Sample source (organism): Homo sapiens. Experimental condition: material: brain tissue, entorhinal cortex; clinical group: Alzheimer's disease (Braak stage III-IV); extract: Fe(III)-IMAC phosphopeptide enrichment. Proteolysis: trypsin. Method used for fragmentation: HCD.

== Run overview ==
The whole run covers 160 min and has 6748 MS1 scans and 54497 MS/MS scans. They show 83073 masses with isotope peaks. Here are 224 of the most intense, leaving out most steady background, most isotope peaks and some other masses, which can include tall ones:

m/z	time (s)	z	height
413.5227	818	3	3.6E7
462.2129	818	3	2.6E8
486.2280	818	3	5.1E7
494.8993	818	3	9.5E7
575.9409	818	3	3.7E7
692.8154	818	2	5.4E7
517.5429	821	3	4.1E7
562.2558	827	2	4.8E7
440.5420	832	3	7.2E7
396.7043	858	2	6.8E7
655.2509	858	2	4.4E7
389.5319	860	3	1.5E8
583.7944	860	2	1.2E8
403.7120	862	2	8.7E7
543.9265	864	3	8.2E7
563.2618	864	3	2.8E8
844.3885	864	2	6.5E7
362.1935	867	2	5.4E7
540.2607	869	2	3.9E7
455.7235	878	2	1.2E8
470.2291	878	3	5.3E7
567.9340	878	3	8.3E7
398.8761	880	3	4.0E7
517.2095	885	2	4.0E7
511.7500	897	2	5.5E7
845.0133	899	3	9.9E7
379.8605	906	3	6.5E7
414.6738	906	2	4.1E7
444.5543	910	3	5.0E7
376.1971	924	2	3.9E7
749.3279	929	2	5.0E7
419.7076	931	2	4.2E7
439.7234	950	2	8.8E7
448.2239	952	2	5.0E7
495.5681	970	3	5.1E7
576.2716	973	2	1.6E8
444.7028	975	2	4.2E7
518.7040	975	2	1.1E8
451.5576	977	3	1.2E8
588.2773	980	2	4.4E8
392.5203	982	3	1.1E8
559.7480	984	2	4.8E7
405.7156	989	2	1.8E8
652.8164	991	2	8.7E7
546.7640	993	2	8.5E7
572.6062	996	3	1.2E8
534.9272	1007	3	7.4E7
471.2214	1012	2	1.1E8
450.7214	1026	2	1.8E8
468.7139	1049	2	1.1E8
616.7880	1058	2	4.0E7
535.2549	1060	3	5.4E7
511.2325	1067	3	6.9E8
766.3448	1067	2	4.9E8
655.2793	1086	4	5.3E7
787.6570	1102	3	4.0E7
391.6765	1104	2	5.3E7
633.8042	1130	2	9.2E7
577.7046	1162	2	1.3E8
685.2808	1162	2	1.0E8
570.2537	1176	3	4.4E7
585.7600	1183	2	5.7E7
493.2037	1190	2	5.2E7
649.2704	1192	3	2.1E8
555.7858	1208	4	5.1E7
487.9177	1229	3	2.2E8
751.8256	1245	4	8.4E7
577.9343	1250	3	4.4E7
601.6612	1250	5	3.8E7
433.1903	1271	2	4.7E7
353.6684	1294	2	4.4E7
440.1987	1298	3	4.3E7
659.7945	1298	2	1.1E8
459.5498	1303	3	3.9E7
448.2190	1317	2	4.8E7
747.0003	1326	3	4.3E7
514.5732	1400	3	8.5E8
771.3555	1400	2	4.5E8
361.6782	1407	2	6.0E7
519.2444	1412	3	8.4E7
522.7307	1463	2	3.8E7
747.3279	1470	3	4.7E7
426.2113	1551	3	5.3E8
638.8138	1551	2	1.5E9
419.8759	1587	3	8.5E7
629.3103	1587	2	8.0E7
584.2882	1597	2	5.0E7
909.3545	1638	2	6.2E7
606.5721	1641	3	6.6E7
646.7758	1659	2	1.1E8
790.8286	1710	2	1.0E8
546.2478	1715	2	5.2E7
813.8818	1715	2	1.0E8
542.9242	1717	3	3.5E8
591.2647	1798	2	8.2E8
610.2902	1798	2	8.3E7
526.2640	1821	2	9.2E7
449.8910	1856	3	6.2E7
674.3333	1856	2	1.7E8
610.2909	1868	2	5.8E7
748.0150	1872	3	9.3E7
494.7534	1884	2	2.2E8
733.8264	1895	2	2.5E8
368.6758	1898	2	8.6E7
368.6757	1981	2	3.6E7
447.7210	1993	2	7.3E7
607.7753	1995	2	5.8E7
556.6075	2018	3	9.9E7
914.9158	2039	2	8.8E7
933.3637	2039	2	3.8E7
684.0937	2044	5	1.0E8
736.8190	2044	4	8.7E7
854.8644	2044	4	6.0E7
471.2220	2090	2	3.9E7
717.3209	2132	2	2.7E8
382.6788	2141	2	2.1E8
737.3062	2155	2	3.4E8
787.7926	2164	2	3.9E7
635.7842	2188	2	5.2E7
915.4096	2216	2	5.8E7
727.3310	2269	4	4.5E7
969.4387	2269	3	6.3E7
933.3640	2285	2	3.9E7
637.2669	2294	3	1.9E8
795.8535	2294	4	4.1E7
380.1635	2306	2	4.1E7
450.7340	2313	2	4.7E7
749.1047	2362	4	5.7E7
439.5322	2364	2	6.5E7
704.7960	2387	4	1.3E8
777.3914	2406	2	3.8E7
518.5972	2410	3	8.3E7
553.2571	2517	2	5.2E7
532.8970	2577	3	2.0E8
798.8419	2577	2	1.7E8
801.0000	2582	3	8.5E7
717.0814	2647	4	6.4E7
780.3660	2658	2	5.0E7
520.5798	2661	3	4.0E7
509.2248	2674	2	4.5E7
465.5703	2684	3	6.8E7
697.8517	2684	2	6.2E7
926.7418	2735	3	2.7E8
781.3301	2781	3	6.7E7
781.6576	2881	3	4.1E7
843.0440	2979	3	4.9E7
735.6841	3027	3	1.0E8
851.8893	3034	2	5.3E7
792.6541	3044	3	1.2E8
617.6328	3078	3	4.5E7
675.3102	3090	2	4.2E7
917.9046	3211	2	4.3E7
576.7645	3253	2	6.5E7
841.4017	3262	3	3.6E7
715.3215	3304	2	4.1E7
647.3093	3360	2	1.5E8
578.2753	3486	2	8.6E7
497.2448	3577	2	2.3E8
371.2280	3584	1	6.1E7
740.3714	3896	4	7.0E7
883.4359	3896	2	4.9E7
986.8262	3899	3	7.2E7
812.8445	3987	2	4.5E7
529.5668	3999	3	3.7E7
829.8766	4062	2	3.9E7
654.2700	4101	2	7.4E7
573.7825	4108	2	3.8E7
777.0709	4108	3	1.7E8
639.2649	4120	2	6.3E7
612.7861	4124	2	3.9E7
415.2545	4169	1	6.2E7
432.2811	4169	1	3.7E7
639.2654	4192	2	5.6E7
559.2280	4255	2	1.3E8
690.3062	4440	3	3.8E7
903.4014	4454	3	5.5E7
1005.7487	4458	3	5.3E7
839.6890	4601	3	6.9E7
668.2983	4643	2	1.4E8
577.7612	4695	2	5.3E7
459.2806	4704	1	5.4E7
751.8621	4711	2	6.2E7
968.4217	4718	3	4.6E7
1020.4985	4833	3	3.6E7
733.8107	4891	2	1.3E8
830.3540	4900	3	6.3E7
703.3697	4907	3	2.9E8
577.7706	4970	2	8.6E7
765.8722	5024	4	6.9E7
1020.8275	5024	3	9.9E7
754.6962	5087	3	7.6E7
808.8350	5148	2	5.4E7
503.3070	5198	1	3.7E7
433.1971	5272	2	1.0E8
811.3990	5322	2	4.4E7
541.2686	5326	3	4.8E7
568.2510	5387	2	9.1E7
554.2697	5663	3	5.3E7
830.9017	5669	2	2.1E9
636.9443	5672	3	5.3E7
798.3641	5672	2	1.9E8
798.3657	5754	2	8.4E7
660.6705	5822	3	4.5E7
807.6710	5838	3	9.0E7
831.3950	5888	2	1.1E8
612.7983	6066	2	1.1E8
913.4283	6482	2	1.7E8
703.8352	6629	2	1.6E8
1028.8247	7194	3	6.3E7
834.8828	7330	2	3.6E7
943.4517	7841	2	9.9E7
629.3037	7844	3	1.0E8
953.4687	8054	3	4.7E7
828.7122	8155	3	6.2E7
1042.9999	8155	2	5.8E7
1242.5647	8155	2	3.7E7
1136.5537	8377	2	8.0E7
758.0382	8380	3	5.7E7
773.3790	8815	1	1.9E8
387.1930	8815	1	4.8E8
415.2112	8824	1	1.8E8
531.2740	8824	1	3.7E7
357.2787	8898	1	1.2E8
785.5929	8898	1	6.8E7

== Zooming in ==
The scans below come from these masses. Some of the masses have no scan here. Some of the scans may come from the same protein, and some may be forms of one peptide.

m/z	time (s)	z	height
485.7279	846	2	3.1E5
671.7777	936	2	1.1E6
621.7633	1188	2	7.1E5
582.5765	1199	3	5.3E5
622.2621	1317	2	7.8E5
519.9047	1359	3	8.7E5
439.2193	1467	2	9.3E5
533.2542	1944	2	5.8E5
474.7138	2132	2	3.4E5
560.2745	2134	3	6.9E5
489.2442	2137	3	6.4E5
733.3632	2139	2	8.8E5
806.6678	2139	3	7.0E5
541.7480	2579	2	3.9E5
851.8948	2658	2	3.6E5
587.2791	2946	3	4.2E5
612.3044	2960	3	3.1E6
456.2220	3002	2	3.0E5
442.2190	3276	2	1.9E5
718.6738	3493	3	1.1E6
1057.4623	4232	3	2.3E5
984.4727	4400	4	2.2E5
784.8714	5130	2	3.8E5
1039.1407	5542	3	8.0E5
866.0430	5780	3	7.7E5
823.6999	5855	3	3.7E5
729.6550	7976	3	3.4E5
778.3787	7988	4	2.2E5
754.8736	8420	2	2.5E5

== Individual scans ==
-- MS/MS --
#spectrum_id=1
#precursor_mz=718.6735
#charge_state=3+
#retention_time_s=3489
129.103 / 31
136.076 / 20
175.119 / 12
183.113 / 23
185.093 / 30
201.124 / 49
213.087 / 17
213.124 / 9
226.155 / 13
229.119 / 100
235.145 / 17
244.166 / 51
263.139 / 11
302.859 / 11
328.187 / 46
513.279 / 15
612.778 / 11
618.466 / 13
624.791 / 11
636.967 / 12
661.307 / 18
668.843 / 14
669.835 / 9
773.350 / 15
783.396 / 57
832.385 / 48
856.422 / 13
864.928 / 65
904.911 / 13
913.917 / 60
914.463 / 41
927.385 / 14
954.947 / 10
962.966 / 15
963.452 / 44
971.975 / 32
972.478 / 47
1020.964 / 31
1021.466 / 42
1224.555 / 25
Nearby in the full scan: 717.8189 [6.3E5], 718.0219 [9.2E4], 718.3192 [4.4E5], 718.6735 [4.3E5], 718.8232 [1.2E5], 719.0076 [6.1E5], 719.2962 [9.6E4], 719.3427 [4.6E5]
First choice: LDVYTQWHQQS[Phospho]QSTKPK [0.35]; LDVYTQWHQQSQS[Phospho]TKPK [0.35]; LDVYTQWHQQSQST[Phospho]KPK [0.15]
Same sequence; the site is what is uncertain.
Protein: Palladin (PALLD, Q8WX93)
Peaks accounted for (best match):
* 229.119 = b2
* 864.928 = y14-H3PO4 2+
* 913.917 = y14 2+
* 783.396 = y13-H3PO4 2+
* 244.166 = y2
* 201.124 = a2
* 832.385 = y13 2+
* 972.478 = y16-H3PO4 2+ 13C
* 328.187 = b3
* 963.452 = y15 2+
* 1021.466 = y16 2+ 13C
* 914.463 = y15-H3PO4 2+
* 971.975 = y16-H3PO4 2+
* 129.103 = y1-H2O
* 1020.964 = y16 2+
* 136.076 = imm Y
* 235.145 = VY-CO internal
* 773.350 = y12-NH3 2+
* 668.843 = y11-H3PO4 2+
* 226.155 = y2-H2O
* 904.911 = y14-H2O 2+
* 263.139 = VY internal
* 624.791 = y10 2+

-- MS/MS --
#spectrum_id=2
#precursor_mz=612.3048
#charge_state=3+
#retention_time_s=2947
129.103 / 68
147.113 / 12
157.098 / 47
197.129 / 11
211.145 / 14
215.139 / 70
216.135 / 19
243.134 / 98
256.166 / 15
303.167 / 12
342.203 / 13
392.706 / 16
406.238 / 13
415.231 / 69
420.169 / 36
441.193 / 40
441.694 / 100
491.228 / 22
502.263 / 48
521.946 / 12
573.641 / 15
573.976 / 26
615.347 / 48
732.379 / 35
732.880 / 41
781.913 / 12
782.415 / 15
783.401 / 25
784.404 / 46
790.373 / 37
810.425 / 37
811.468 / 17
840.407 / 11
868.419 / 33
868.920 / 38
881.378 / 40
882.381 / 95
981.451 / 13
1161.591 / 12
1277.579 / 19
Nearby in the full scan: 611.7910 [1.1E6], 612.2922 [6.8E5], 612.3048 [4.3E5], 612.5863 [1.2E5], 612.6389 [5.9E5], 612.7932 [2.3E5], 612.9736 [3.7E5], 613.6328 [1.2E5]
First choice: VGVSSKPDSS[Phospho]PVLSPGNK [0.60]; VGVSSKPDS[Phospho]SPVLSPGNK [0.30]
Same sequence; the site is what is uncertain.
Protein: Misshapen-like kinase 1 (MINK1, Q8N4C8)
Peaks accounted for (best match):
* 415.231 = y4
* 129.103 = a2
* 615.347 = y6
* 502.263 = y5
* 157.098 = b2
* 868.920 = y17 2+ 13C
* 790.373 = y15 2+
* 868.419 = y17 2+
* 1277.579 = y12
* 811.468 = y8
* 256.166 = b3
* 406.238 = y8 2+
* 147.113 = y1
* 303.167 = SSK internal
* 840.407 = b9-NH3

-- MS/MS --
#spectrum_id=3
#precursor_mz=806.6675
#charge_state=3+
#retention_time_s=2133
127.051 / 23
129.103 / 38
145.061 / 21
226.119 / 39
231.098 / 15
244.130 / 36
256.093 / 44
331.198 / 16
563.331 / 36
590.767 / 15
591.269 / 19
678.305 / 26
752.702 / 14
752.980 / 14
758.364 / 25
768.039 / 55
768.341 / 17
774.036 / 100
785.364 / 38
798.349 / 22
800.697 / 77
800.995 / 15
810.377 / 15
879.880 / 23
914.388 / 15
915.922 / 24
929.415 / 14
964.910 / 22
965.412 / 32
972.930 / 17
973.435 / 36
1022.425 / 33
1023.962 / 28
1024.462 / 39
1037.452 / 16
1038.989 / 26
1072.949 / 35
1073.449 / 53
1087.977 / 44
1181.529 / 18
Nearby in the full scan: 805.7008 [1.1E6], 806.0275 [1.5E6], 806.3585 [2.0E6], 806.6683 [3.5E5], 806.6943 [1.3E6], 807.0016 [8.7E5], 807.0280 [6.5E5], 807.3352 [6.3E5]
First choice: GSETDTDSEIHESASDKDS[Phospho]LSK [0.15]; GSETDTDSEIHESASDKDSLS[Phospho]K [0.15]; GSETDTDSEIHESAS[Phospho]DKDSLSK [0.15]; GSETDTDSEIHES[Phospho]ASDKDSLSK [0.10]; none of these [0.45]
Same sequence; the site is what is uncertain.
Protein: Protein PRRC2C (PRRC2C, Q9Y520), if the peptide is right
Peaks accounted for (best match):
* 1073.449 = y19 2+ 13C
* 256.093 = b3-H2O
* 1024.462 = y19-H3PO4 2+ 13C
* 129.103 = y1-H2O
* 973.435 = y18-H3PO4 2+
* 1072.949 = y19 2+
* 1022.425 = y18 2+
* 965.412 = y17 2+ 13C
* 1023.962 = y19-H3PO4 2+
* 915.922 = y17-H3PO4 2+
* 127.051 = b2-H2O
* 964.910 = y17 2+
* 145.061 = b2
* 800.995 = p-NH3 3+
* 914.388 = y16 2+

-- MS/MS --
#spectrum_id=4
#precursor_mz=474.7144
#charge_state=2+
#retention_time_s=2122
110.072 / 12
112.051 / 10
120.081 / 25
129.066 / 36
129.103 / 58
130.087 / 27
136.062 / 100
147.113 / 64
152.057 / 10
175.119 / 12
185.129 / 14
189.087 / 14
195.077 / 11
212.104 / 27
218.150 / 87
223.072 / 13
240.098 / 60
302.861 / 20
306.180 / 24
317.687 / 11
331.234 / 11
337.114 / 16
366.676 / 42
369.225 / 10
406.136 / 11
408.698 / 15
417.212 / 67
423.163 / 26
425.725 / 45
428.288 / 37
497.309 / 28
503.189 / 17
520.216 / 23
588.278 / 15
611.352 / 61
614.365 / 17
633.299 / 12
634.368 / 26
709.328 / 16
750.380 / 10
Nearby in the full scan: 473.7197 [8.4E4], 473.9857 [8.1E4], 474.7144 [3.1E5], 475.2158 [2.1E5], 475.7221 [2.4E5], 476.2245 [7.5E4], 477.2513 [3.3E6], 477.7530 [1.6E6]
First choice: [Gln->pyro-Glu]-QQNS[Phospho]PLAK [0.99]
Protein: Misshapen-like kinase 1 (MINK1, Q8N4C8)
Peaks accounted for:
* 218.150 = y2
* 147.113 = y1
* 611.352 = y6-H3PO4
* 240.098 = b2
* 129.103 = y1-H2O
* 425.725 = p-H3PO4 2+
* 428.288 = y4
* 497.309 = y5-H3PO4
* 130.087 = y1-NH3
* 212.104 = a2
* 423.163 = b4-H3PO4
* 306.180 = y6-H3PO4 2+
* 520.216 = b5-H3PO4
* 709.328 = y6
* 337.114 = b3-NH3
* 185.129 = LA internal
* 223.072 = b2-NH3
* 633.299 = b6-H3PO4
* 331.234 = y3

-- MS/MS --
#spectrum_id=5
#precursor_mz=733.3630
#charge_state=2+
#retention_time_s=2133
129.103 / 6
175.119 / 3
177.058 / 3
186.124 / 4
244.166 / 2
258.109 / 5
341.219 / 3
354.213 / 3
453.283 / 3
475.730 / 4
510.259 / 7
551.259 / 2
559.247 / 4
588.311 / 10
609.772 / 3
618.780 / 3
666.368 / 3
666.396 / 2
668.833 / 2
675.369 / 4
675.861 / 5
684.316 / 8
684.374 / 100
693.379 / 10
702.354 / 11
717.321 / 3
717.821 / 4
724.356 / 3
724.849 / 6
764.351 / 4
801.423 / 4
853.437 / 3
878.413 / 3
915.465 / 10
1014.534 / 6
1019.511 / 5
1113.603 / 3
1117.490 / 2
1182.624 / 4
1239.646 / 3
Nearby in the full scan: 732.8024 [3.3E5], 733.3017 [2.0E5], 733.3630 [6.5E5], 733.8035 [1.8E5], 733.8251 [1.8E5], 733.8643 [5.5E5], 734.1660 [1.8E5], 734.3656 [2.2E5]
First choice: KGS[Phospho]VVNVNPTNTR [0.99]
Protein: Misshapen-like kinase 1 (MINK1, Q8N4C8) (or a close relative)
Peaks accounted for:
* 684.374 = p-H3PO4 2+
* 702.354 = y6
* 588.311 = y5
* 915.465 = y8
* 1014.534 = y9
* 724.849 = p-NH3 2+
* 1182.624 = y11-H3PO4
* 186.124 = b2
* 801.423 = y7
* 453.283 = b5-H3PO4
* 878.413 = b8
* 724.356 = p-H2O 2+
* 1113.603 = y10
* 354.213 = b4-H3PO4
* 175.119 = y1
* 1239.646 = y12-H3PO4
* 551.259 = b5
* 666.396 = b7-H3PO4

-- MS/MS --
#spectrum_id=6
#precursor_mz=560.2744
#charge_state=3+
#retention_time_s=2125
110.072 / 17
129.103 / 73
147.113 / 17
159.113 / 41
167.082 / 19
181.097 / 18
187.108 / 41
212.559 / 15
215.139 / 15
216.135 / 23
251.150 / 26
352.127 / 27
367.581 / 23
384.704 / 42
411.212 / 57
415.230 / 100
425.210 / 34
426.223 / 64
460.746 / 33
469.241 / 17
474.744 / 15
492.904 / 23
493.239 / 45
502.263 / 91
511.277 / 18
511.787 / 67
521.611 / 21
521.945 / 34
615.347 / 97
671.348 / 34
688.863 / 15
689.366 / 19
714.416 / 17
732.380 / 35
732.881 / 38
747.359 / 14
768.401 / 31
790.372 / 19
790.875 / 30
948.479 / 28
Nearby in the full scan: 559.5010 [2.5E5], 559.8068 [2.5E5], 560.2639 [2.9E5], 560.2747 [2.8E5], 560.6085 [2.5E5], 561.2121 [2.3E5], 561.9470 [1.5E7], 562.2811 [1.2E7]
First choice: VSSKPDSS[Phospho]PVLSPGNK [0.60]; VSSKPDS[Phospho]SPVLSPGNK [0.25]; none of these [0.15]
Same sequence; the site is what is uncertain.
Protein: Misshapen-like kinase 1 (MINK1, Q8N4C8)
Peaks accounted for (best match):
* 415.230 = y4
* 615.347 = y6
* 502.263 = y5
* 129.103 = y1-H2O
* 187.108 = b2
* 159.113 = a2
* 790.875 = y15 2+ 13C
* 790.372 = y15 2+
* 147.113 = y1
* 714.416 = y7

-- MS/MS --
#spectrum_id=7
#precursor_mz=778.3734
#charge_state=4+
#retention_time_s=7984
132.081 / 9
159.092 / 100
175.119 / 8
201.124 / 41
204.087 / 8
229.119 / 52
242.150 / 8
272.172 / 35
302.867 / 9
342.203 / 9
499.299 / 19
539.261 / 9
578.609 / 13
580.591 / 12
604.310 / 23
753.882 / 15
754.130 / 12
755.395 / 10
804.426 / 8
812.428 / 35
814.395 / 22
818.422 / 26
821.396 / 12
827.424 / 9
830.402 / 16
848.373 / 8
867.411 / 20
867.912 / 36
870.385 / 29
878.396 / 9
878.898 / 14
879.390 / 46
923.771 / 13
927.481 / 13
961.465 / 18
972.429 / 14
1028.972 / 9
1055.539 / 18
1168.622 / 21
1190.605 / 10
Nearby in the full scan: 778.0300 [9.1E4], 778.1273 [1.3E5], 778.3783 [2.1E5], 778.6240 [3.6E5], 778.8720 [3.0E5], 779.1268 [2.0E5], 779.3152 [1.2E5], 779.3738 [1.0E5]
First choice: none found

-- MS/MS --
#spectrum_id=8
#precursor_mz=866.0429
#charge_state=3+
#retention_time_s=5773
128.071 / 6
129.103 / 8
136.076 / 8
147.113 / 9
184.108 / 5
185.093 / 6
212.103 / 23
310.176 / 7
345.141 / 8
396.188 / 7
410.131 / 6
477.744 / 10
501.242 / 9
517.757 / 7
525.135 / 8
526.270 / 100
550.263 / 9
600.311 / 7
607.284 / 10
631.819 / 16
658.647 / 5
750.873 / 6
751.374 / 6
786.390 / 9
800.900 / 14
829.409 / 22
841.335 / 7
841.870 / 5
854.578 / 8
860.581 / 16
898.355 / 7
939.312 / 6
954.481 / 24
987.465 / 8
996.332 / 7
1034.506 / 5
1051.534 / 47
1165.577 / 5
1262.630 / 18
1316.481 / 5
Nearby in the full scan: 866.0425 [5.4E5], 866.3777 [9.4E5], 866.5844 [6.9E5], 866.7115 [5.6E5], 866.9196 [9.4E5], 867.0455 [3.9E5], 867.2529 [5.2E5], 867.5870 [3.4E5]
First choice: QNS[Phospho]DPTSEGPGPSPNPPAWVRPDN [0.75]; QNSDPT[Phospho]SEGPGPSPNPPAWVRPDN [0.10]; QNSDPTS[Phospho]EGPGPSPNPPAWVRPDN [0.05]
Same sequence; the site is what is uncertain.
Protein: Misshapen-like kinase 1 (MINK1, Q8N4C8)
Peaks accounted for (best match):
* 526.270 = y9 2+
* 1051.534 = y9
* 954.481 = y8
* 212.103 = PN internal
* 829.409 = y16 2+
* 1262.630 = y11
* 631.819 = y11 2+
* 800.900 = y15 2+
* 477.744 = y8 2+
* 550.263 = PGPSPN internal
* 786.390 = y6
* 501.242 = y4
* 525.135 = b4
* 345.141 = y3
* 396.188 = PSPN internal
* 600.311 = y5
* 996.332 = b9
* 898.355 = b9-H3PO4
* 517.757 = y9-NH3 2+
* 841.335 = b8-H3PO4
* 939.312 = b8
* 185.093 = PS internal
* 1316.481 = b13-H2O
* 1034.506 = y9-NH3
* 1165.577 = y10
* 184.108 = PN-CO internal

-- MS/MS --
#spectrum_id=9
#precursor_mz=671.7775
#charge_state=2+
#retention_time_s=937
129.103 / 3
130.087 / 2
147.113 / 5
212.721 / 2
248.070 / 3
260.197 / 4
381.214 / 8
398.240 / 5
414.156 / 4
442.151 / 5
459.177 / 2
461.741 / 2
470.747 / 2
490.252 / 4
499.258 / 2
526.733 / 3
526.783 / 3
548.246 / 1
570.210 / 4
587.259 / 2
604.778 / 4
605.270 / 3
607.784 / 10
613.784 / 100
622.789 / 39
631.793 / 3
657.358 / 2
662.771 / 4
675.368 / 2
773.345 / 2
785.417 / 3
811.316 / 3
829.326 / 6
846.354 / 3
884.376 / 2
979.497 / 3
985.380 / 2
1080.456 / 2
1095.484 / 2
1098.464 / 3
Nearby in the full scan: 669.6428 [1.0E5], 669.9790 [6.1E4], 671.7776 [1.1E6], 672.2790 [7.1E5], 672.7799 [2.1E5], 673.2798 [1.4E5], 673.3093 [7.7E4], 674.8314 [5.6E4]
First choice: SC[Carbamidomethyl]GHQTSAS[Phospho]SLK [0.45]; SC[Carbamidomethyl]GHQTSASS[Phospho]LK [0.45]
Same sequence; the site is what is uncertain.
Protein: Ras-related GTP-binding protein C (RRAGC, Q9HB90)
Peaks accounted for (best match):
* 622.789 = p-H3PO4 2+
* 829.326 = b8
* 147.113 = y1
* 442.151 = b4
* 570.210 = b5
* 414.156 = a4
* 260.197 = y2
* 662.771 = p-H2O 2+
* 1098.464 = b11-H3PO4
* 811.316 = b8-H2O
* 129.103 = y1-H2O
* 248.070 = b2
* 773.345 = y7
* 130.087 = y1-NH3
* 499.258 = y10-H3PO4 2+
* 1095.484 = y10
* 675.368 = y7-H3PO4
* 985.380 = b10-H3PO4
* 470.747 = y9-H3PO4 2+
* 884.376 = y8-NH3
* 548.246 = y10 2+

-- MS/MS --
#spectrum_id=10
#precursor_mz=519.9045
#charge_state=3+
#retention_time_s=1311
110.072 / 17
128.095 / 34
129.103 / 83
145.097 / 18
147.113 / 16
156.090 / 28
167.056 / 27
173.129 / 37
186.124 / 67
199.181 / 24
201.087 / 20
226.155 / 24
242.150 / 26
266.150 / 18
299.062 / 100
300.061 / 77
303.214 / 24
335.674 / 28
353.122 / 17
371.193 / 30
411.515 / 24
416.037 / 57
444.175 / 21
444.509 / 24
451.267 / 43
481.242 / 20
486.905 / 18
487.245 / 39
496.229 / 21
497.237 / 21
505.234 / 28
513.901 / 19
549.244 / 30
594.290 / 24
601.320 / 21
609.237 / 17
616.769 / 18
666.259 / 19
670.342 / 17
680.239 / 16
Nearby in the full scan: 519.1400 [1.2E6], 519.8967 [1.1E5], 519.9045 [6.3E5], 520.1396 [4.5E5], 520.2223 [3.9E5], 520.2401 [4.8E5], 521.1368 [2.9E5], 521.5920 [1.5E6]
First choice: IIHGSGYS[Phospho]DEDKR as its M+1 isotope [0.30]; IIHGS[Phospho]GYSDEDKR as its M+1 isotope [0.10]; none of these [0.60]
Same sequence; the site is what is uncertain.
Protein: Guanine nucleotide-binding protein G(q) subunit alpha (GNAQ, P50148), if the peptide is right
Peaks accounted for (best match):
* 199.181 = a2
* 444.509 = y11 3+ 13C
* 303.214 = y2
* 444.175 = y11 3+
* 486.905 = p-H3PO4 3+
* 616.769 = y11-H3PO4 2+
* 110.072 = imm H

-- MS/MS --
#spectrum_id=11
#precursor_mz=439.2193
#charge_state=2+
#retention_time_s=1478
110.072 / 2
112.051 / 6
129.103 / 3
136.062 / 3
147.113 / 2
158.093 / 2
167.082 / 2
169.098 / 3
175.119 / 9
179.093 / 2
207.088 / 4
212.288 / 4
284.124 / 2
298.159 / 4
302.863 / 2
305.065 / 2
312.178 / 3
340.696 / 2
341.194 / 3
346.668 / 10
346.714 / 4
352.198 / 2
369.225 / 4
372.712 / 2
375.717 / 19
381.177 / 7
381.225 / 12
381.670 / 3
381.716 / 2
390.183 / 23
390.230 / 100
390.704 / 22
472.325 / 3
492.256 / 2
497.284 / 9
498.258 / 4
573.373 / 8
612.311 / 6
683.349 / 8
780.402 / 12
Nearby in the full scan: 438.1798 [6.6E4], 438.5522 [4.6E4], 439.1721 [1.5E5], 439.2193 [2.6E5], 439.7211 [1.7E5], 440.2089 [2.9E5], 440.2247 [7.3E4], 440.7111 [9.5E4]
First choice: S[Phospho]HTALLR [0.99]
Protein: Lysosome-associated membrane glycoprotein 2 (LAMP2, P13473)
Peaks accounted for:
* 390.230 = p-H3PO4 2+
* 175.119 = y1
* 573.373 = y5
* 346.714 = y6-H2O 2+
* 207.088 = b2-H3PO4
* 472.325 = y4
* 110.072 = imm H
* 305.065 = b2
* 158.093 = y1-NH3
* 492.256 = b5-H3PO4

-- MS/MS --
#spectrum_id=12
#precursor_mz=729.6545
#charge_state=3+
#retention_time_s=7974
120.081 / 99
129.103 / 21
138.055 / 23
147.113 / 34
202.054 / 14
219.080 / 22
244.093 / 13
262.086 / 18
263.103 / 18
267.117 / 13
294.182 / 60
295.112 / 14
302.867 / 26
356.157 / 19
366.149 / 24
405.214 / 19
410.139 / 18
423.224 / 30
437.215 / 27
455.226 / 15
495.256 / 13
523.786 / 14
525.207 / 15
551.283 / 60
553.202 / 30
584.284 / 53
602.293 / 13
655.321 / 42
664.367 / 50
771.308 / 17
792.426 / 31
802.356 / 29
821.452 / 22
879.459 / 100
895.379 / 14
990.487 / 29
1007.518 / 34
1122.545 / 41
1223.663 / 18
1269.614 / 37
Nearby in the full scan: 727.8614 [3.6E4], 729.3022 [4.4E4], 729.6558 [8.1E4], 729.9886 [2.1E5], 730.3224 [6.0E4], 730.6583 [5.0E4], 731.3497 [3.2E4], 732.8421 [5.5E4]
First choice: ATS[Phospho]NVFAM[Oxidation]FDQSQIQEFK [0.60]; AT[Phospho]SNVFAM[Oxidation]FDQSQIQEFK [0.40]
Same sequence; the site is what is uncertain.
Protein: Myosin regulatory light polypeptide 9 (MYL9, P24844) (or a close relative)
Peaks accounted for (best match):
* 879.459 = y7
* 120.081 = imm F
* 551.283 = y4
* 294.182 = y2
* 664.367 = y5
* 1122.545 = y9
* 1269.614 = y10
* 1007.518 = y8
* 147.113 = y1
* 792.426 = y6
* 423.224 = y3
* 553.202 = b5
* 990.487 = y8-NH3
* 366.149 = FAM[Oxidation] internal
* 219.080 = AM[Oxidation] internal
* 129.103 = y1-H2O
* 405.214 = y3-H2O
* 356.157 = b4-H3PO4
* 410.139 = M[Oxidation]FD internal
* 263.103 = FD internal
* 771.308 = b7
* 525.207 = a5
* 455.226 = b5-H3PO4
* 295.112 = M[Oxidation]F internal
* 267.117 = M[Oxidation]F-CO internal
* 602.293 = b6-H3PO4
* 495.256 = y8-H2O 2+
* 244.093 = DQ internal

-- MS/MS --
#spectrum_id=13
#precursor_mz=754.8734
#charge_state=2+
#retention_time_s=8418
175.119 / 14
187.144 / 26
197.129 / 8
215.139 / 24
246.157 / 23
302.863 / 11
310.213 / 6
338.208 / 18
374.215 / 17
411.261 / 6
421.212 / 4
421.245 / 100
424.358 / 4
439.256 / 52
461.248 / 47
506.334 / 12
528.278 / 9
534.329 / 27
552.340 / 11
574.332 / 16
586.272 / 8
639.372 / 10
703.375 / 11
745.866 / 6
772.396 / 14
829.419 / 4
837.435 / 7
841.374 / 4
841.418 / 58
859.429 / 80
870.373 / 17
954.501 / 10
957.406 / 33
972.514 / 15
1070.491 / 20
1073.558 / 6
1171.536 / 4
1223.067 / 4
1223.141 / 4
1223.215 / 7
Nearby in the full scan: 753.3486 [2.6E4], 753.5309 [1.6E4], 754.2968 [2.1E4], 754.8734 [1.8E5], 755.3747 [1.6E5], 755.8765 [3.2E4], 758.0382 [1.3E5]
First choice: [Gln->pyro-Glu]-QLLTLSS[Phospho]ELSQAR [0.99]
Protein: Ezrin (EZR, P15311)
Peaks accounted for:
* 421.245 = b4-H2O
* 859.429 = y8-H3PO4
* 439.256 = b4
* 461.248 = y4
* 957.406 = y8
* 534.329 = b5-H2O
* 187.144 = LT-CO internal
* 215.139 = LT internal
* 246.157 = y2
* 1070.491 = y9
* 338.208 = b3
* 374.215 = y3
* 870.373 = y7
* 574.332 = y5
* 972.514 = y9-H3PO4
* 772.396 = y7-H3PO4
* 175.119 = y1
* 552.340 = b5
* 703.375 = y6
* 639.372 = b6
* 586.272 = y10 2+
* 197.129 = a2
* 837.435 = b8-H3PO4
* 411.261 = a4
* 745.866 = p-H2O 2+
* 1073.558 = y10-H3PO4
* 310.213 = a3
* 1171.536 = y10

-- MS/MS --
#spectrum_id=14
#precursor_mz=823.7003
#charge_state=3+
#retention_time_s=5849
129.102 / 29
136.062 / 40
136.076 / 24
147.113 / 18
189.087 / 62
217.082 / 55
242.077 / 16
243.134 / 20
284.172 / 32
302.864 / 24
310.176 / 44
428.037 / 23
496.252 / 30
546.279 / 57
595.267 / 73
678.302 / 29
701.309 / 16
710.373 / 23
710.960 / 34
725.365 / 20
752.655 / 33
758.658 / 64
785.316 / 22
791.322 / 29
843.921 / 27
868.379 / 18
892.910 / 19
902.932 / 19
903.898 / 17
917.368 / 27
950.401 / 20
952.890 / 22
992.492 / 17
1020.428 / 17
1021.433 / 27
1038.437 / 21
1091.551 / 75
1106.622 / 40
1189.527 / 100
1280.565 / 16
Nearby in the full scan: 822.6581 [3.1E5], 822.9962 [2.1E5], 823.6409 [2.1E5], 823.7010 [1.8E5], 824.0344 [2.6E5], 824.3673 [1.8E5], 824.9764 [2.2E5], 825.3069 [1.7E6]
First choice: SEGDNYSATLLEPAASSLS[Phospho]PDHK [0.75]; SEGDNYSATLLEPAASS[Phospho]LSPDHK [0.10]; none of these [0.15]
Same sequence; the site is what is uncertain.
Protein: PALM2-AKAP2 fusion protein (PALM2AKAP2, Q9Y2D5)
Peaks accounted for (best match):
* 1189.527 = y11
* 1091.551 = y11-H3PO4
* 595.267 = y11 2+
* 189.087 = a2
* 546.279 = y11-H3PO4 2+
* 217.082 = b2
* 284.172 = y2
* 496.252 = y4
* 129.102 = y1-H2O
* 1021.433 = y9
* 136.076 = imm Y
* 1038.437 = b10
* 950.401 = y8
* 243.134 = LE internal
* 147.113 = y1
* 1020.428 = b10-H2O
* 1280.565 = b12

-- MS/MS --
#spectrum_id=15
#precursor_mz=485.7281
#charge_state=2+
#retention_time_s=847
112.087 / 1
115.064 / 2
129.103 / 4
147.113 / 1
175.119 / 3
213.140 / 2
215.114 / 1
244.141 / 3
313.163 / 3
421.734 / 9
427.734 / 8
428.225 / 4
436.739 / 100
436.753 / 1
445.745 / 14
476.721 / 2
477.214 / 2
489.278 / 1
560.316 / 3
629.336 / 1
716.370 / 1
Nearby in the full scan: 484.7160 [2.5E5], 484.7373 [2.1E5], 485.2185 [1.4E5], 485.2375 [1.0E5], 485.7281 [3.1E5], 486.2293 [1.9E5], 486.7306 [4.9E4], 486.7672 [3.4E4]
First choice: RSS[Phospho]AASVGR [0.95]
Protein: Arf-GAP with GTPase, ANK repeat and PH domain-containing protein 2 (AGAP2, Q99490)
Peaks accounted for:
* 436.739 = p-H3PO4 2+
* 560.316 = y6
* 313.163 = b3-H3PO4
* 175.119 = y1
* 244.141 = b2
* 477.214 = p-NH3 2+
* 476.721 = p-H2O 2+
* 629.336 = y7-H3PO4
* 112.087 = imm R-NH3
* 215.114 = y2-NH3
* 716.370 = y8-H3PO4
* 489.278 = y5

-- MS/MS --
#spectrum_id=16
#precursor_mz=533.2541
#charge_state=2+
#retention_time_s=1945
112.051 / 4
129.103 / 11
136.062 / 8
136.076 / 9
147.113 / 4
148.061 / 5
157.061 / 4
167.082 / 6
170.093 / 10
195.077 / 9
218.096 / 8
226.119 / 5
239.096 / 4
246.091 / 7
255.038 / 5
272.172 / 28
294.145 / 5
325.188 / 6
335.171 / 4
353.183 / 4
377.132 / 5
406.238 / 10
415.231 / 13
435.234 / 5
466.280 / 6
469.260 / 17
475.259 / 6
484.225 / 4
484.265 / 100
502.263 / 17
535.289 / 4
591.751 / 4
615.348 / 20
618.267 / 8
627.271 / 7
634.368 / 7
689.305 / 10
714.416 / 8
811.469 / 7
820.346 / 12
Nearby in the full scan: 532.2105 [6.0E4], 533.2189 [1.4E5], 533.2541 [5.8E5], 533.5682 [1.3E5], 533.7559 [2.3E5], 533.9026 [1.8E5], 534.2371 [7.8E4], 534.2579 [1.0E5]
First choice: SS[Phospho]PVLSPGNK [0.75]; S[Phospho]SPVLSPGNK [0.25]
Same sequence; the site is what is uncertain.
Protein: Misshapen-like kinase 1 (MINK1, Q8N4C8)
Peaks accounted for (best match):
* 484.265 = p-H3PO4 2+
* 615.348 = y6
* 502.263 = y5
* 415.231 = y4
* 129.103 = y1-H2O
* 406.238 = y8 2+
* 714.416 = y7
* 811.469 = y8
* 255.038 = b2
* 157.061 = b2-H3PO4
* 353.183 = b4-H3PO4
* 147.113 = y1

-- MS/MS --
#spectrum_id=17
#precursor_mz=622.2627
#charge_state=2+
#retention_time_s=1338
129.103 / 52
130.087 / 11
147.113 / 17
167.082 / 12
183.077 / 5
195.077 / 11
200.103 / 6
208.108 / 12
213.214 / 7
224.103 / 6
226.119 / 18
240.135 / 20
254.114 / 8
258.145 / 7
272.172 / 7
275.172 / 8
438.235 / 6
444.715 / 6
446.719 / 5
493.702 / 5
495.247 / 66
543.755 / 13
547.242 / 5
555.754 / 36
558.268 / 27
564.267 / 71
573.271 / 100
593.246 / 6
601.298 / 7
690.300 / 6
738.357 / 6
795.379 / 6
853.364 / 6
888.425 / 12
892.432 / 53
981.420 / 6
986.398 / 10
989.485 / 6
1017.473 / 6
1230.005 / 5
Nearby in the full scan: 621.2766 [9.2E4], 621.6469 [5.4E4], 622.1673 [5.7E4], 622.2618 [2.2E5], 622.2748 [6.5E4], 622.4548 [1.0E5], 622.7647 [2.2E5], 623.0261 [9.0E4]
First choice: SS[Phospho]PPGHYYQK [0.75]; S[Phospho]SPPGHYYQK [0.25]
Same sequence; the site is what is uncertain.
Protein: OCIA domain-containing protein 1 (OCIAD1, Q9NX40)
Peaks accounted for (best match):
* 573.271 = p-H3PO4 2+
* 495.247 = y8 2+
* 892.432 = y7
* 129.103 = y1-H2O
* 147.113 = y1
* 130.087 = y1-NH3
* 254.114 = b3-H3PO4
* 275.172 = y2
* 601.298 = y4
* 258.145 = y2-NH3
* 795.379 = y6
* 989.485 = y8
* 738.357 = y5
* 438.235 = y3
* 446.719 = y7 2+

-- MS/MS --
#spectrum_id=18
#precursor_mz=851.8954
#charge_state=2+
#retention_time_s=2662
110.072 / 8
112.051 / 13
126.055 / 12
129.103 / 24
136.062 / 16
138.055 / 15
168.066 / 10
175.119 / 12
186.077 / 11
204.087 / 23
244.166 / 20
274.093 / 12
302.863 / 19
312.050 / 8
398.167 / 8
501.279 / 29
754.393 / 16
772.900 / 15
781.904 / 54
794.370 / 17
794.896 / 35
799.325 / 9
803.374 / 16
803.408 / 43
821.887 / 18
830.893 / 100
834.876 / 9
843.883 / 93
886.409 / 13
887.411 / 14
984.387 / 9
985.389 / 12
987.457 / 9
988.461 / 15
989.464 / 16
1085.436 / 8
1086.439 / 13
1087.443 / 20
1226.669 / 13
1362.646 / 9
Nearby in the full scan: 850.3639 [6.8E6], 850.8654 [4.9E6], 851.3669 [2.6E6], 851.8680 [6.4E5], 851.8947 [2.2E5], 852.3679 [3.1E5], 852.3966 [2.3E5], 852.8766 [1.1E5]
First choice: unidentified

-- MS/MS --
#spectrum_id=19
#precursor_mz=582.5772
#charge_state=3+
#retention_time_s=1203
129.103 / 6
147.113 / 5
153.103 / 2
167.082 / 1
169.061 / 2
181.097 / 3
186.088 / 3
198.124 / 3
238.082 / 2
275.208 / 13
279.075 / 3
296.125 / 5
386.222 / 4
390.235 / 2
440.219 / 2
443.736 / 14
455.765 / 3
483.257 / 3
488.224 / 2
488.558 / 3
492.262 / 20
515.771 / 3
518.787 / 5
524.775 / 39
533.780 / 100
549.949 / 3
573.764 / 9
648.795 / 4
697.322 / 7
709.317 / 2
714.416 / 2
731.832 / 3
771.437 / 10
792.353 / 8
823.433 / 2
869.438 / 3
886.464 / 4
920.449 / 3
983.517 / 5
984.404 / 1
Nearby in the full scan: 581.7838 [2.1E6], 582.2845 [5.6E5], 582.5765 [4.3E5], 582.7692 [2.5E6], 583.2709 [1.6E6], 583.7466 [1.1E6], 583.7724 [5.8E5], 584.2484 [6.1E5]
First choice: GQS[Phospho]PPSKDGSGDYQSR [0.90]
Protein: Misshapen-like kinase 1 (MINK1, Q8N4C8)
Peaks accounted for:
* 697.322 = y13 2+
* 648.795 = y12 2+
* 731.832 = y14-H3PO4 2+
* 186.088 = b2
* 169.061 = b2-NH3
* 984.404 = y9

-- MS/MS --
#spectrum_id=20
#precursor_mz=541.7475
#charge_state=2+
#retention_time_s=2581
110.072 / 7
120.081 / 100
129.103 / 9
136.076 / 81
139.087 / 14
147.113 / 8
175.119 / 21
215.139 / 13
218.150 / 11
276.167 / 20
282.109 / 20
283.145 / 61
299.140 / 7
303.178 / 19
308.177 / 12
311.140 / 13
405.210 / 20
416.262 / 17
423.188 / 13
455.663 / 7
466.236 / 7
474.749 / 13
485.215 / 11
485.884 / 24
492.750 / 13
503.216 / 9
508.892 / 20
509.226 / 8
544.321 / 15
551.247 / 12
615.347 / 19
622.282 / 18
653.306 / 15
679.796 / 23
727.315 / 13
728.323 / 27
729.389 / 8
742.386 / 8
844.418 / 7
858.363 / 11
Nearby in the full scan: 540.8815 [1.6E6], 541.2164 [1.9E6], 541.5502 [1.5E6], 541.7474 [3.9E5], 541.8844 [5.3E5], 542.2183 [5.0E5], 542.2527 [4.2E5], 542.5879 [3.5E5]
First choice: ELS[Phospho]EQIQR [0.90]
Protein: Ezrin (EZR, P15311)
Peaks accounted for:
* 175.119 = y1
* 303.178 = y2
* 416.262 = y3
* 544.321 = y4
* 215.139 = a2
* 492.750 = p-H3PO4 2+
* 742.386 = y6-H3PO4

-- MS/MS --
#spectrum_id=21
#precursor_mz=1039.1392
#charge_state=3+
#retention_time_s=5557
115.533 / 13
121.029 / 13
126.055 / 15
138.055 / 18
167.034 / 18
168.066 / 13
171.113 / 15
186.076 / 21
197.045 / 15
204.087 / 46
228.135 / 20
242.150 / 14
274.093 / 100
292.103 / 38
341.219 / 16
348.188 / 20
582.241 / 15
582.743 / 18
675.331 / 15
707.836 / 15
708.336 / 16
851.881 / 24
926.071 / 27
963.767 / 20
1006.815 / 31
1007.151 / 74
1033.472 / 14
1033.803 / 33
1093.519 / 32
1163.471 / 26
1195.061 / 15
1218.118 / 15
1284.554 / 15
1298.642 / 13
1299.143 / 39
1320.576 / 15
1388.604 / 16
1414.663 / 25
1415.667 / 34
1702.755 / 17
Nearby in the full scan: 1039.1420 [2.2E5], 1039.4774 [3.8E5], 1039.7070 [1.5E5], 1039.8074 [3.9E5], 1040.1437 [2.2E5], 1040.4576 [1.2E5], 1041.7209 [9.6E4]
First choice: NLLHADSN[Deamidated]GYTNLPDVVQPSHS[Phospho]PTENSK [0.50]; NLLHADSNGYTN[Deamidated]LPDVVQPSHS[Phospho]PTENSK [0.05]; none of these [0.45]
Protein: Misshapen-like kinase 1 (MINK1, Q8N4C8), if the peptide is right
Peaks accounted for (best match):
* 1415.667 = b13 13C
* 1033.803 = p-NH3 3+ 13C
* 1163.471 = y10
* 1414.663 = b13
* 228.135 = b2
* 348.188 = y3
* 582.743 = y10 2+ 13C
* 708.336 = b13 2+ 13C
* 341.219 = b3
* 1284.554 = b12-NH3
* 707.836 = b13 2+
* 675.331 = y6
* 582.241 = y10 2+
* 1033.472 = p-NH3 3+

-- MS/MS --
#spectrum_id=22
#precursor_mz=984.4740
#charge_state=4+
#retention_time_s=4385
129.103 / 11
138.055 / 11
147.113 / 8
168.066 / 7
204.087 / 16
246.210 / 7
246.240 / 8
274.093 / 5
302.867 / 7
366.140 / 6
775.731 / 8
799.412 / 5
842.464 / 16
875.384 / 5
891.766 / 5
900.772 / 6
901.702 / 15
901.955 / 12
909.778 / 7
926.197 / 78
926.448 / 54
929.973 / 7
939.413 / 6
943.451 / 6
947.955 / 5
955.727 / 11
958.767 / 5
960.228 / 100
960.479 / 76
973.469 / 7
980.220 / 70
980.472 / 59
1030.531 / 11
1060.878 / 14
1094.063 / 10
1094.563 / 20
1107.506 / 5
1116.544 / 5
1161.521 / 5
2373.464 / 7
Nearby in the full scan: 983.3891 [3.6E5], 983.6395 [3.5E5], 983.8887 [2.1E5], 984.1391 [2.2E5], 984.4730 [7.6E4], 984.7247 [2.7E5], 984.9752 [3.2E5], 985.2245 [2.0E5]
First choice: not identified

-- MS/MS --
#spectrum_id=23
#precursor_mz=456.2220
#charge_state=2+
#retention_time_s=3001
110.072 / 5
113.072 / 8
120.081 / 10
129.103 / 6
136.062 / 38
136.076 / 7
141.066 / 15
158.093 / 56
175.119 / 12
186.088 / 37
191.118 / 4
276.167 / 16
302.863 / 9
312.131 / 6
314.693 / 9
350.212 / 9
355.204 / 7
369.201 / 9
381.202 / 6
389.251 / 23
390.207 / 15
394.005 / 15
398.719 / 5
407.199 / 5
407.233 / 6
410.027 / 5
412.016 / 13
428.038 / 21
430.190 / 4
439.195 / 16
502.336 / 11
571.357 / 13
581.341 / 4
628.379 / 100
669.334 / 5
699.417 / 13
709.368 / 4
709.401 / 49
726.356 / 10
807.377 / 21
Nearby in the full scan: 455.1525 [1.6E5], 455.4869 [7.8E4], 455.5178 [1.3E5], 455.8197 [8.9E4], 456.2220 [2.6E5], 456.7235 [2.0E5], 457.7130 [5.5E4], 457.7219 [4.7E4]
First choice: NAGS[Phospho]LLTR [0.99]
Protein: V-type proton ATPase subunit C 1 (ATP6V1C1, P21283)
Peaks accounted for:
* 628.379 = y6-H3PO4
* 158.093 = a2
* 186.088 = b2
* 389.251 = y3
* 276.167 = y2
* 699.417 = y7-H3PO4
* 571.357 = y5-H3PO4
* 175.119 = y1
* 502.336 = y4
* 726.356 = y6
* 314.693 = y6-H3PO4 2+
* 350.212 = y7-H3PO4 2+
* 407.233 = p-H3PO4 2+
* 312.131 = b4-H3PO4
* 669.334 = y5

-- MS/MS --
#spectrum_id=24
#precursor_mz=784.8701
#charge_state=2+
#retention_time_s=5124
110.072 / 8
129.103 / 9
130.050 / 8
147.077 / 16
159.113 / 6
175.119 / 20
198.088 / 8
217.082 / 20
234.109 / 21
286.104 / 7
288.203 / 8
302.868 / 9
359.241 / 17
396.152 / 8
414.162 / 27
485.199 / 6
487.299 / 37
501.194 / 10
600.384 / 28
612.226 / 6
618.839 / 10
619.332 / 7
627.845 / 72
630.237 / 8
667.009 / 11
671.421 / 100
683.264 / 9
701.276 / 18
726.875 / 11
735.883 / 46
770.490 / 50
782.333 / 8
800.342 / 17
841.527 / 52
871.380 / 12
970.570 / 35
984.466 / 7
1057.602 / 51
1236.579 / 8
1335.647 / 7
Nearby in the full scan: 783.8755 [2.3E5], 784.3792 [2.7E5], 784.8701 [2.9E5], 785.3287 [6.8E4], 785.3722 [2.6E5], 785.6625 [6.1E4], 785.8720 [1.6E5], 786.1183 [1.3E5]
First choice: TDS[Phospho]QSEAVAIQAIR [0.98]
Protein: Arf-GAP with GTPase, ANK repeat and PH domain-containing protein 2 (AGAP2, Q99490)
Peaks accounted for:
* 671.421 = y6
* 627.845 = y12-H3PO4 2+
* 841.527 = y8
* 1057.602 = y10
* 770.490 = y7
* 735.883 = p-H3PO4 2+
* 487.299 = y4
* 970.570 = y9
* 600.384 = y5
* 414.162 = b4-H3PO4
* 217.082 = b2
* 175.119 = y1
* 701.276 = b7-H3PO4
* 800.342 = b8-H3PO4
* 359.241 = y3
* 871.380 = b9-H3PO4
* 501.194 = b5-H3PO4
* 630.237 = b6-H3PO4
* 288.203 = y2
* 286.104 = b3-H3PO4
* 984.466 = b10-H3PO4

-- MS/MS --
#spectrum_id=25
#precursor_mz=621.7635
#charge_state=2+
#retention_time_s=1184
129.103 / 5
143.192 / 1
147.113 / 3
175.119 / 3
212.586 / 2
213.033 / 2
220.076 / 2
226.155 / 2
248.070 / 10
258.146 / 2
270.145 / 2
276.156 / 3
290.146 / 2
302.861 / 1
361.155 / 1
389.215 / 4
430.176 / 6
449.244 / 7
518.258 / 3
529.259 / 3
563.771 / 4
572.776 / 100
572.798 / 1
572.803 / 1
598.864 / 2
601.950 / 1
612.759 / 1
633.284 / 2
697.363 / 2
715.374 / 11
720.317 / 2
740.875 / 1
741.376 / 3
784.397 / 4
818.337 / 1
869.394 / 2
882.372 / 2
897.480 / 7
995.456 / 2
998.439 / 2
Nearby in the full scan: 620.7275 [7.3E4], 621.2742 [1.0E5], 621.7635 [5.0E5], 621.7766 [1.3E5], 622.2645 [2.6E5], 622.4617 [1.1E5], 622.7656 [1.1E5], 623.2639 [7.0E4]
First choice: SC[Carbamidomethyl]LS[Phospho]PGREEK [0.99]
Protein: SH2 domain-containing adapter protein F (SHF, Q7M4L6)
Peaks accounted for:
* 572.776 = p-H3PO4 2+
* 715.374 = y6
* 248.070 = b2
* 449.244 = y8-H3PO4 2+
* 897.480 = y8-H3PO4
* 430.176 = b4-H3PO4
* 129.103 = y1-H2O
* 784.397 = y7-H3PO4
* 147.113 = y1
* 529.259 = y9-H3PO4 2+
* 276.156 = y2
* 869.394 = b8-H3PO4
* 220.076 = a2
* 258.146 = y2-H2O
* 697.363 = y6-H2O
* 882.372 = y7
* 995.456 = y8
* 998.439 = b9-H3PO4
* 612.759 = p-H2O 2+
* 361.155 = b3

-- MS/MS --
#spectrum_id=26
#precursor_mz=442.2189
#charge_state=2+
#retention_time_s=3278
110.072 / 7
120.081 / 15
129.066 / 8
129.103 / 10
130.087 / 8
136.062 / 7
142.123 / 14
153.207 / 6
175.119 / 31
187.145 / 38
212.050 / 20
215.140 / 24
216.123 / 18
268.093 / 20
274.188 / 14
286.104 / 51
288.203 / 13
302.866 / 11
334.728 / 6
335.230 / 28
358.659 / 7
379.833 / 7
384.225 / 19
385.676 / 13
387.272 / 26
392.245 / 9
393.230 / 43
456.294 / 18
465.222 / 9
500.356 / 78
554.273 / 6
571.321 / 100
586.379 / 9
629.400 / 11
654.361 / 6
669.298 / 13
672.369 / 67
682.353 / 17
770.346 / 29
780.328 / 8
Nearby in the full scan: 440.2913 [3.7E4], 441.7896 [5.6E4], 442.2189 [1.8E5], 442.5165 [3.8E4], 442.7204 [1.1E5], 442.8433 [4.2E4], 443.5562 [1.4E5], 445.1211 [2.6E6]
First choice: LTDS[Phospho]VLR [0.99]
Protein: WD repeat-containing protein 82 (WDR82, Q6UXN9)
Peaks accounted for:
* 571.321 = y5-H3PO4
* 672.369 = y6-H3PO4
* 393.230 = p-H3PO4 2+
* 187.145 = a2
* 175.119 = y1
* 770.346 = y6
* 387.272 = y3
* 215.140 = b2
* 456.294 = y4-H3PO4
* 385.676 = y6 2+
* 288.203 = y2
* 669.298 = y5
* 554.273 = y4

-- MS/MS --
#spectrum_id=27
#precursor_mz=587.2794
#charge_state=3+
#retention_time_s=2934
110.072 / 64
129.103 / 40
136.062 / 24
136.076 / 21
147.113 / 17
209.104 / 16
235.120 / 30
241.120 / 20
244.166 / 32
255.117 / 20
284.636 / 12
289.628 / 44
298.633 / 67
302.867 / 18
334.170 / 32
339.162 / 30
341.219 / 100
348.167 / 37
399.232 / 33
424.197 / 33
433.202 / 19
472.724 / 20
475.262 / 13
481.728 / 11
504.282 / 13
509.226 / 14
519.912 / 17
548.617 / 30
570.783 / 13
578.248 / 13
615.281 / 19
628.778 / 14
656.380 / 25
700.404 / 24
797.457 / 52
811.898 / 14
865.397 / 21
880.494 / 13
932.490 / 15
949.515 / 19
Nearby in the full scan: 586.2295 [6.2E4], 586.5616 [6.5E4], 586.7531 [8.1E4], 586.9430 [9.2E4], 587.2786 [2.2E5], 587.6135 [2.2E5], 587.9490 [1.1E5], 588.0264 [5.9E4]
First choice: HAYHS[Phospho]VSTPPVYPPK [0.45]; HAYHSVST[Phospho]PPVYPPK [0.35]; HAYHSVS[Phospho]TPPVYPPK [0.20]
Same sequence; the site is what is uncertain.
Protein: WD repeat and FYVE domain-containing protein 3 (WDFY3, Q8IZQ1)
Peaks accounted for (best match):
* 341.219 = y3
* 110.072 = imm H
* 797.457 = y7
* 289.628 = b5-H3PO4 2+
* 129.103 = y1-H2O
* 399.232 = y7 2+
* 244.166 = y2
* 339.162 = b6-H3PO4 2+
* 700.404 = y6
* 136.076 = imm Y
* 865.397 = b8-H3PO4
* 255.117 = b4 2+
* 433.202 = b8-H3PO4 2+
* 147.113 = y1
* 209.104 = b2
* 628.778 = b11 2+
* 509.226 = b4
* 578.248 = b5-H3PO4
* 880.494 = y8-H2O
* 504.282 = y4
* 481.728 = b9-H3PO4 2+

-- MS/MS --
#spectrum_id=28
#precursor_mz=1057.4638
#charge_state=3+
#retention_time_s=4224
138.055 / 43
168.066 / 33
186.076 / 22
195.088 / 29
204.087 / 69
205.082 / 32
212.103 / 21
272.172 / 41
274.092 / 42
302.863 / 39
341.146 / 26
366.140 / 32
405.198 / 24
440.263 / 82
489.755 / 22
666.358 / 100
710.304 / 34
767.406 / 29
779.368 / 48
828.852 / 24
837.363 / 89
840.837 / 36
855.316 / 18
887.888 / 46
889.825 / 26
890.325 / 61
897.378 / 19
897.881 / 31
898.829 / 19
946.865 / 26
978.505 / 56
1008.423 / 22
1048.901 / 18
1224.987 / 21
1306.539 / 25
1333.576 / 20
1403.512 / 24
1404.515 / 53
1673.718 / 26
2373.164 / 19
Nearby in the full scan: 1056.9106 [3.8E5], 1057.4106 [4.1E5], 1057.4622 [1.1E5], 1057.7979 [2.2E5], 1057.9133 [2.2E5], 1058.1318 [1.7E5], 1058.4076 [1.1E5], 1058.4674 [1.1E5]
First choice: ELSSSNSSLSSTSETPNESTS[Phospho]PNTPEPAPR [0.50]; ELSSSNSSLSSTSETPNES[Phospho]TSPNTPEPAPR [0.30]; ELSSSNSSLSSTSETPNEST[Phospho]SPNTPEPAPR [0.10]
Same sequence; the site is what is uncertain.
Protein: Rho GTPase-activating protein 6 (ARHGAP6, O43182)
Peaks accounted for (best match):
* 666.358 = y6
* 837.363 = y15 2+
* 440.263 = y4
* 978.505 = y9
* 887.888 = y16 2+
* 272.172 = y2
* 767.406 = y7
* 1673.718 = y15
* 341.146 = PNE internal
* 828.852 = y15-NH3 2+
* 489.755 = y9 2+
* 1333.576 = y12

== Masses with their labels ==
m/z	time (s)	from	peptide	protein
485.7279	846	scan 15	RSS[Phospho]AASVGR	AGAP2
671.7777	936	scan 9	SC[Carbamidomethyl]GHQTSAS[Phospho]SLK (site uncertain)	RRAGC
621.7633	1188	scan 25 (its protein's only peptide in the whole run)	SC[Carbamidomethyl]LS[Phospho]PGREEK	SHF (rests on one peptide)
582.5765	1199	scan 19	GQS[Phospho]PPSKDGSGDYQSR	MINK1
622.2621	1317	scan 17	SS[Phospho]PPGHYYQK (site uncertain)	OCIAD1
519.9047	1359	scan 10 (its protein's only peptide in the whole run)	IIHGSGYS[Phospho]DEDKR as its M+1 isotope (only a guess)	GNAQ, if the peptide is right (rests on one peptide)
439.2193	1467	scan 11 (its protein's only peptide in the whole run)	S[Phospho]HTALLR	LAMP2 (rests on one peptide)
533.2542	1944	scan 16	SS[Phospho]PVLSPGNK (site uncertain)	MINK1
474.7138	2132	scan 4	[Gln->pyro-Glu]-QQNS[Phospho]PLAK	MINK1
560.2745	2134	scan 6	VSSKPDSS[Phospho]PVLSPGNK (site uncertain)	MINK1
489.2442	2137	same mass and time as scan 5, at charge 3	KGS[Phospho]VVNVNPTNTR	MINK1 (or a close relative)
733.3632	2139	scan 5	KGS[Phospho]VVNVNPTNTR	MINK1 (or a close relative)
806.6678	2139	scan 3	GSETDTDSEIHESASDKDS[Phospho]LSK (only a guess)	PRRC2C, if the peptide is right
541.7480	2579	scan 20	ELS[Phospho]EQIQR	EZR
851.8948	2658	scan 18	not assigned	-
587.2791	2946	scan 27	HAYHS[Phospho]VSTPPVYPPK (site uncertain)	WDFY3
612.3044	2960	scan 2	VGVSSKPDSS[Phospho]PVLSPGNK (site uncertain)	MINK1
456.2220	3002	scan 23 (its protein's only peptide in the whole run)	NAGS[Phospho]LLTR	ATP6V1C1 (rests on one peptide)
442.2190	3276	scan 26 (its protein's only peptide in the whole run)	LTDS[Phospho]VLR	WDR82 (rests on one peptide)
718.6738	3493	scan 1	LDVYTQWHQQS[Phospho]QSTKPK (site uncertain)	PALLD
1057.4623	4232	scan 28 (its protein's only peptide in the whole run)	ELSSSNSSLSSTSETPNESTS[Phospho]PNTPEPAPR (site uncertain)	ARHGAP6 (rests on one peptide)
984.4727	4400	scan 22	not assigned	-
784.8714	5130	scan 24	TDS[Phospho]QSEAVAIQAIR	AGAP2
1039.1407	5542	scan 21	NLLHADSN[Deamidated]GYTNLPDVVQPSHS[Phospho]PTENSK (uncertain)	MINK1, if the peptide is right
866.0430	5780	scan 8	QNS[Phospho]DPTSEGPGPSPNPPAWVRPDN (site uncertain)	MINK1
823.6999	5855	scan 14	SEGDNYSATLLEPAASSLS[Phospho]PDHK (site uncertain)	PALM2AKAP2
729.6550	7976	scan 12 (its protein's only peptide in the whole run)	ATS[Phospho]NVFAM[Oxidation]FDQSQIQEFK (site uncertain)	MYL9 (or a close relative) (rests on one peptide)
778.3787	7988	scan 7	not assigned	-
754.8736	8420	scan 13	[Gln->pyro-Glu]-QLLTLSS[Phospho]ELSQAR	EZR

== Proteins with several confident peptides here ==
- Scans 2, 4, 5, 6, 8, 16 and 19: 7 peptides of Misshapen-like kinase 1 (MINK1, Q8N4C8). These scans cover residues 532-539, 639-662, 769-786, 925-940 and 991-1003 of its 1332 residues. 1 of the peptides could also come from a close relative. Scan 21 may belong here too.
- Scans 13 and 20: 2 peptides of Ezrin (EZR, P15311). These scans cover residues 364-371 and 530-542 of its 586 residues.
- Scans 15 and 24: 2 peptides of Arf-GAP with GTPase, ANK repeat and PH domain-containing protein 2 (AGAP2, Q99490). These scans cover residues 925-938 and 1176-1184 of its 1192 residues.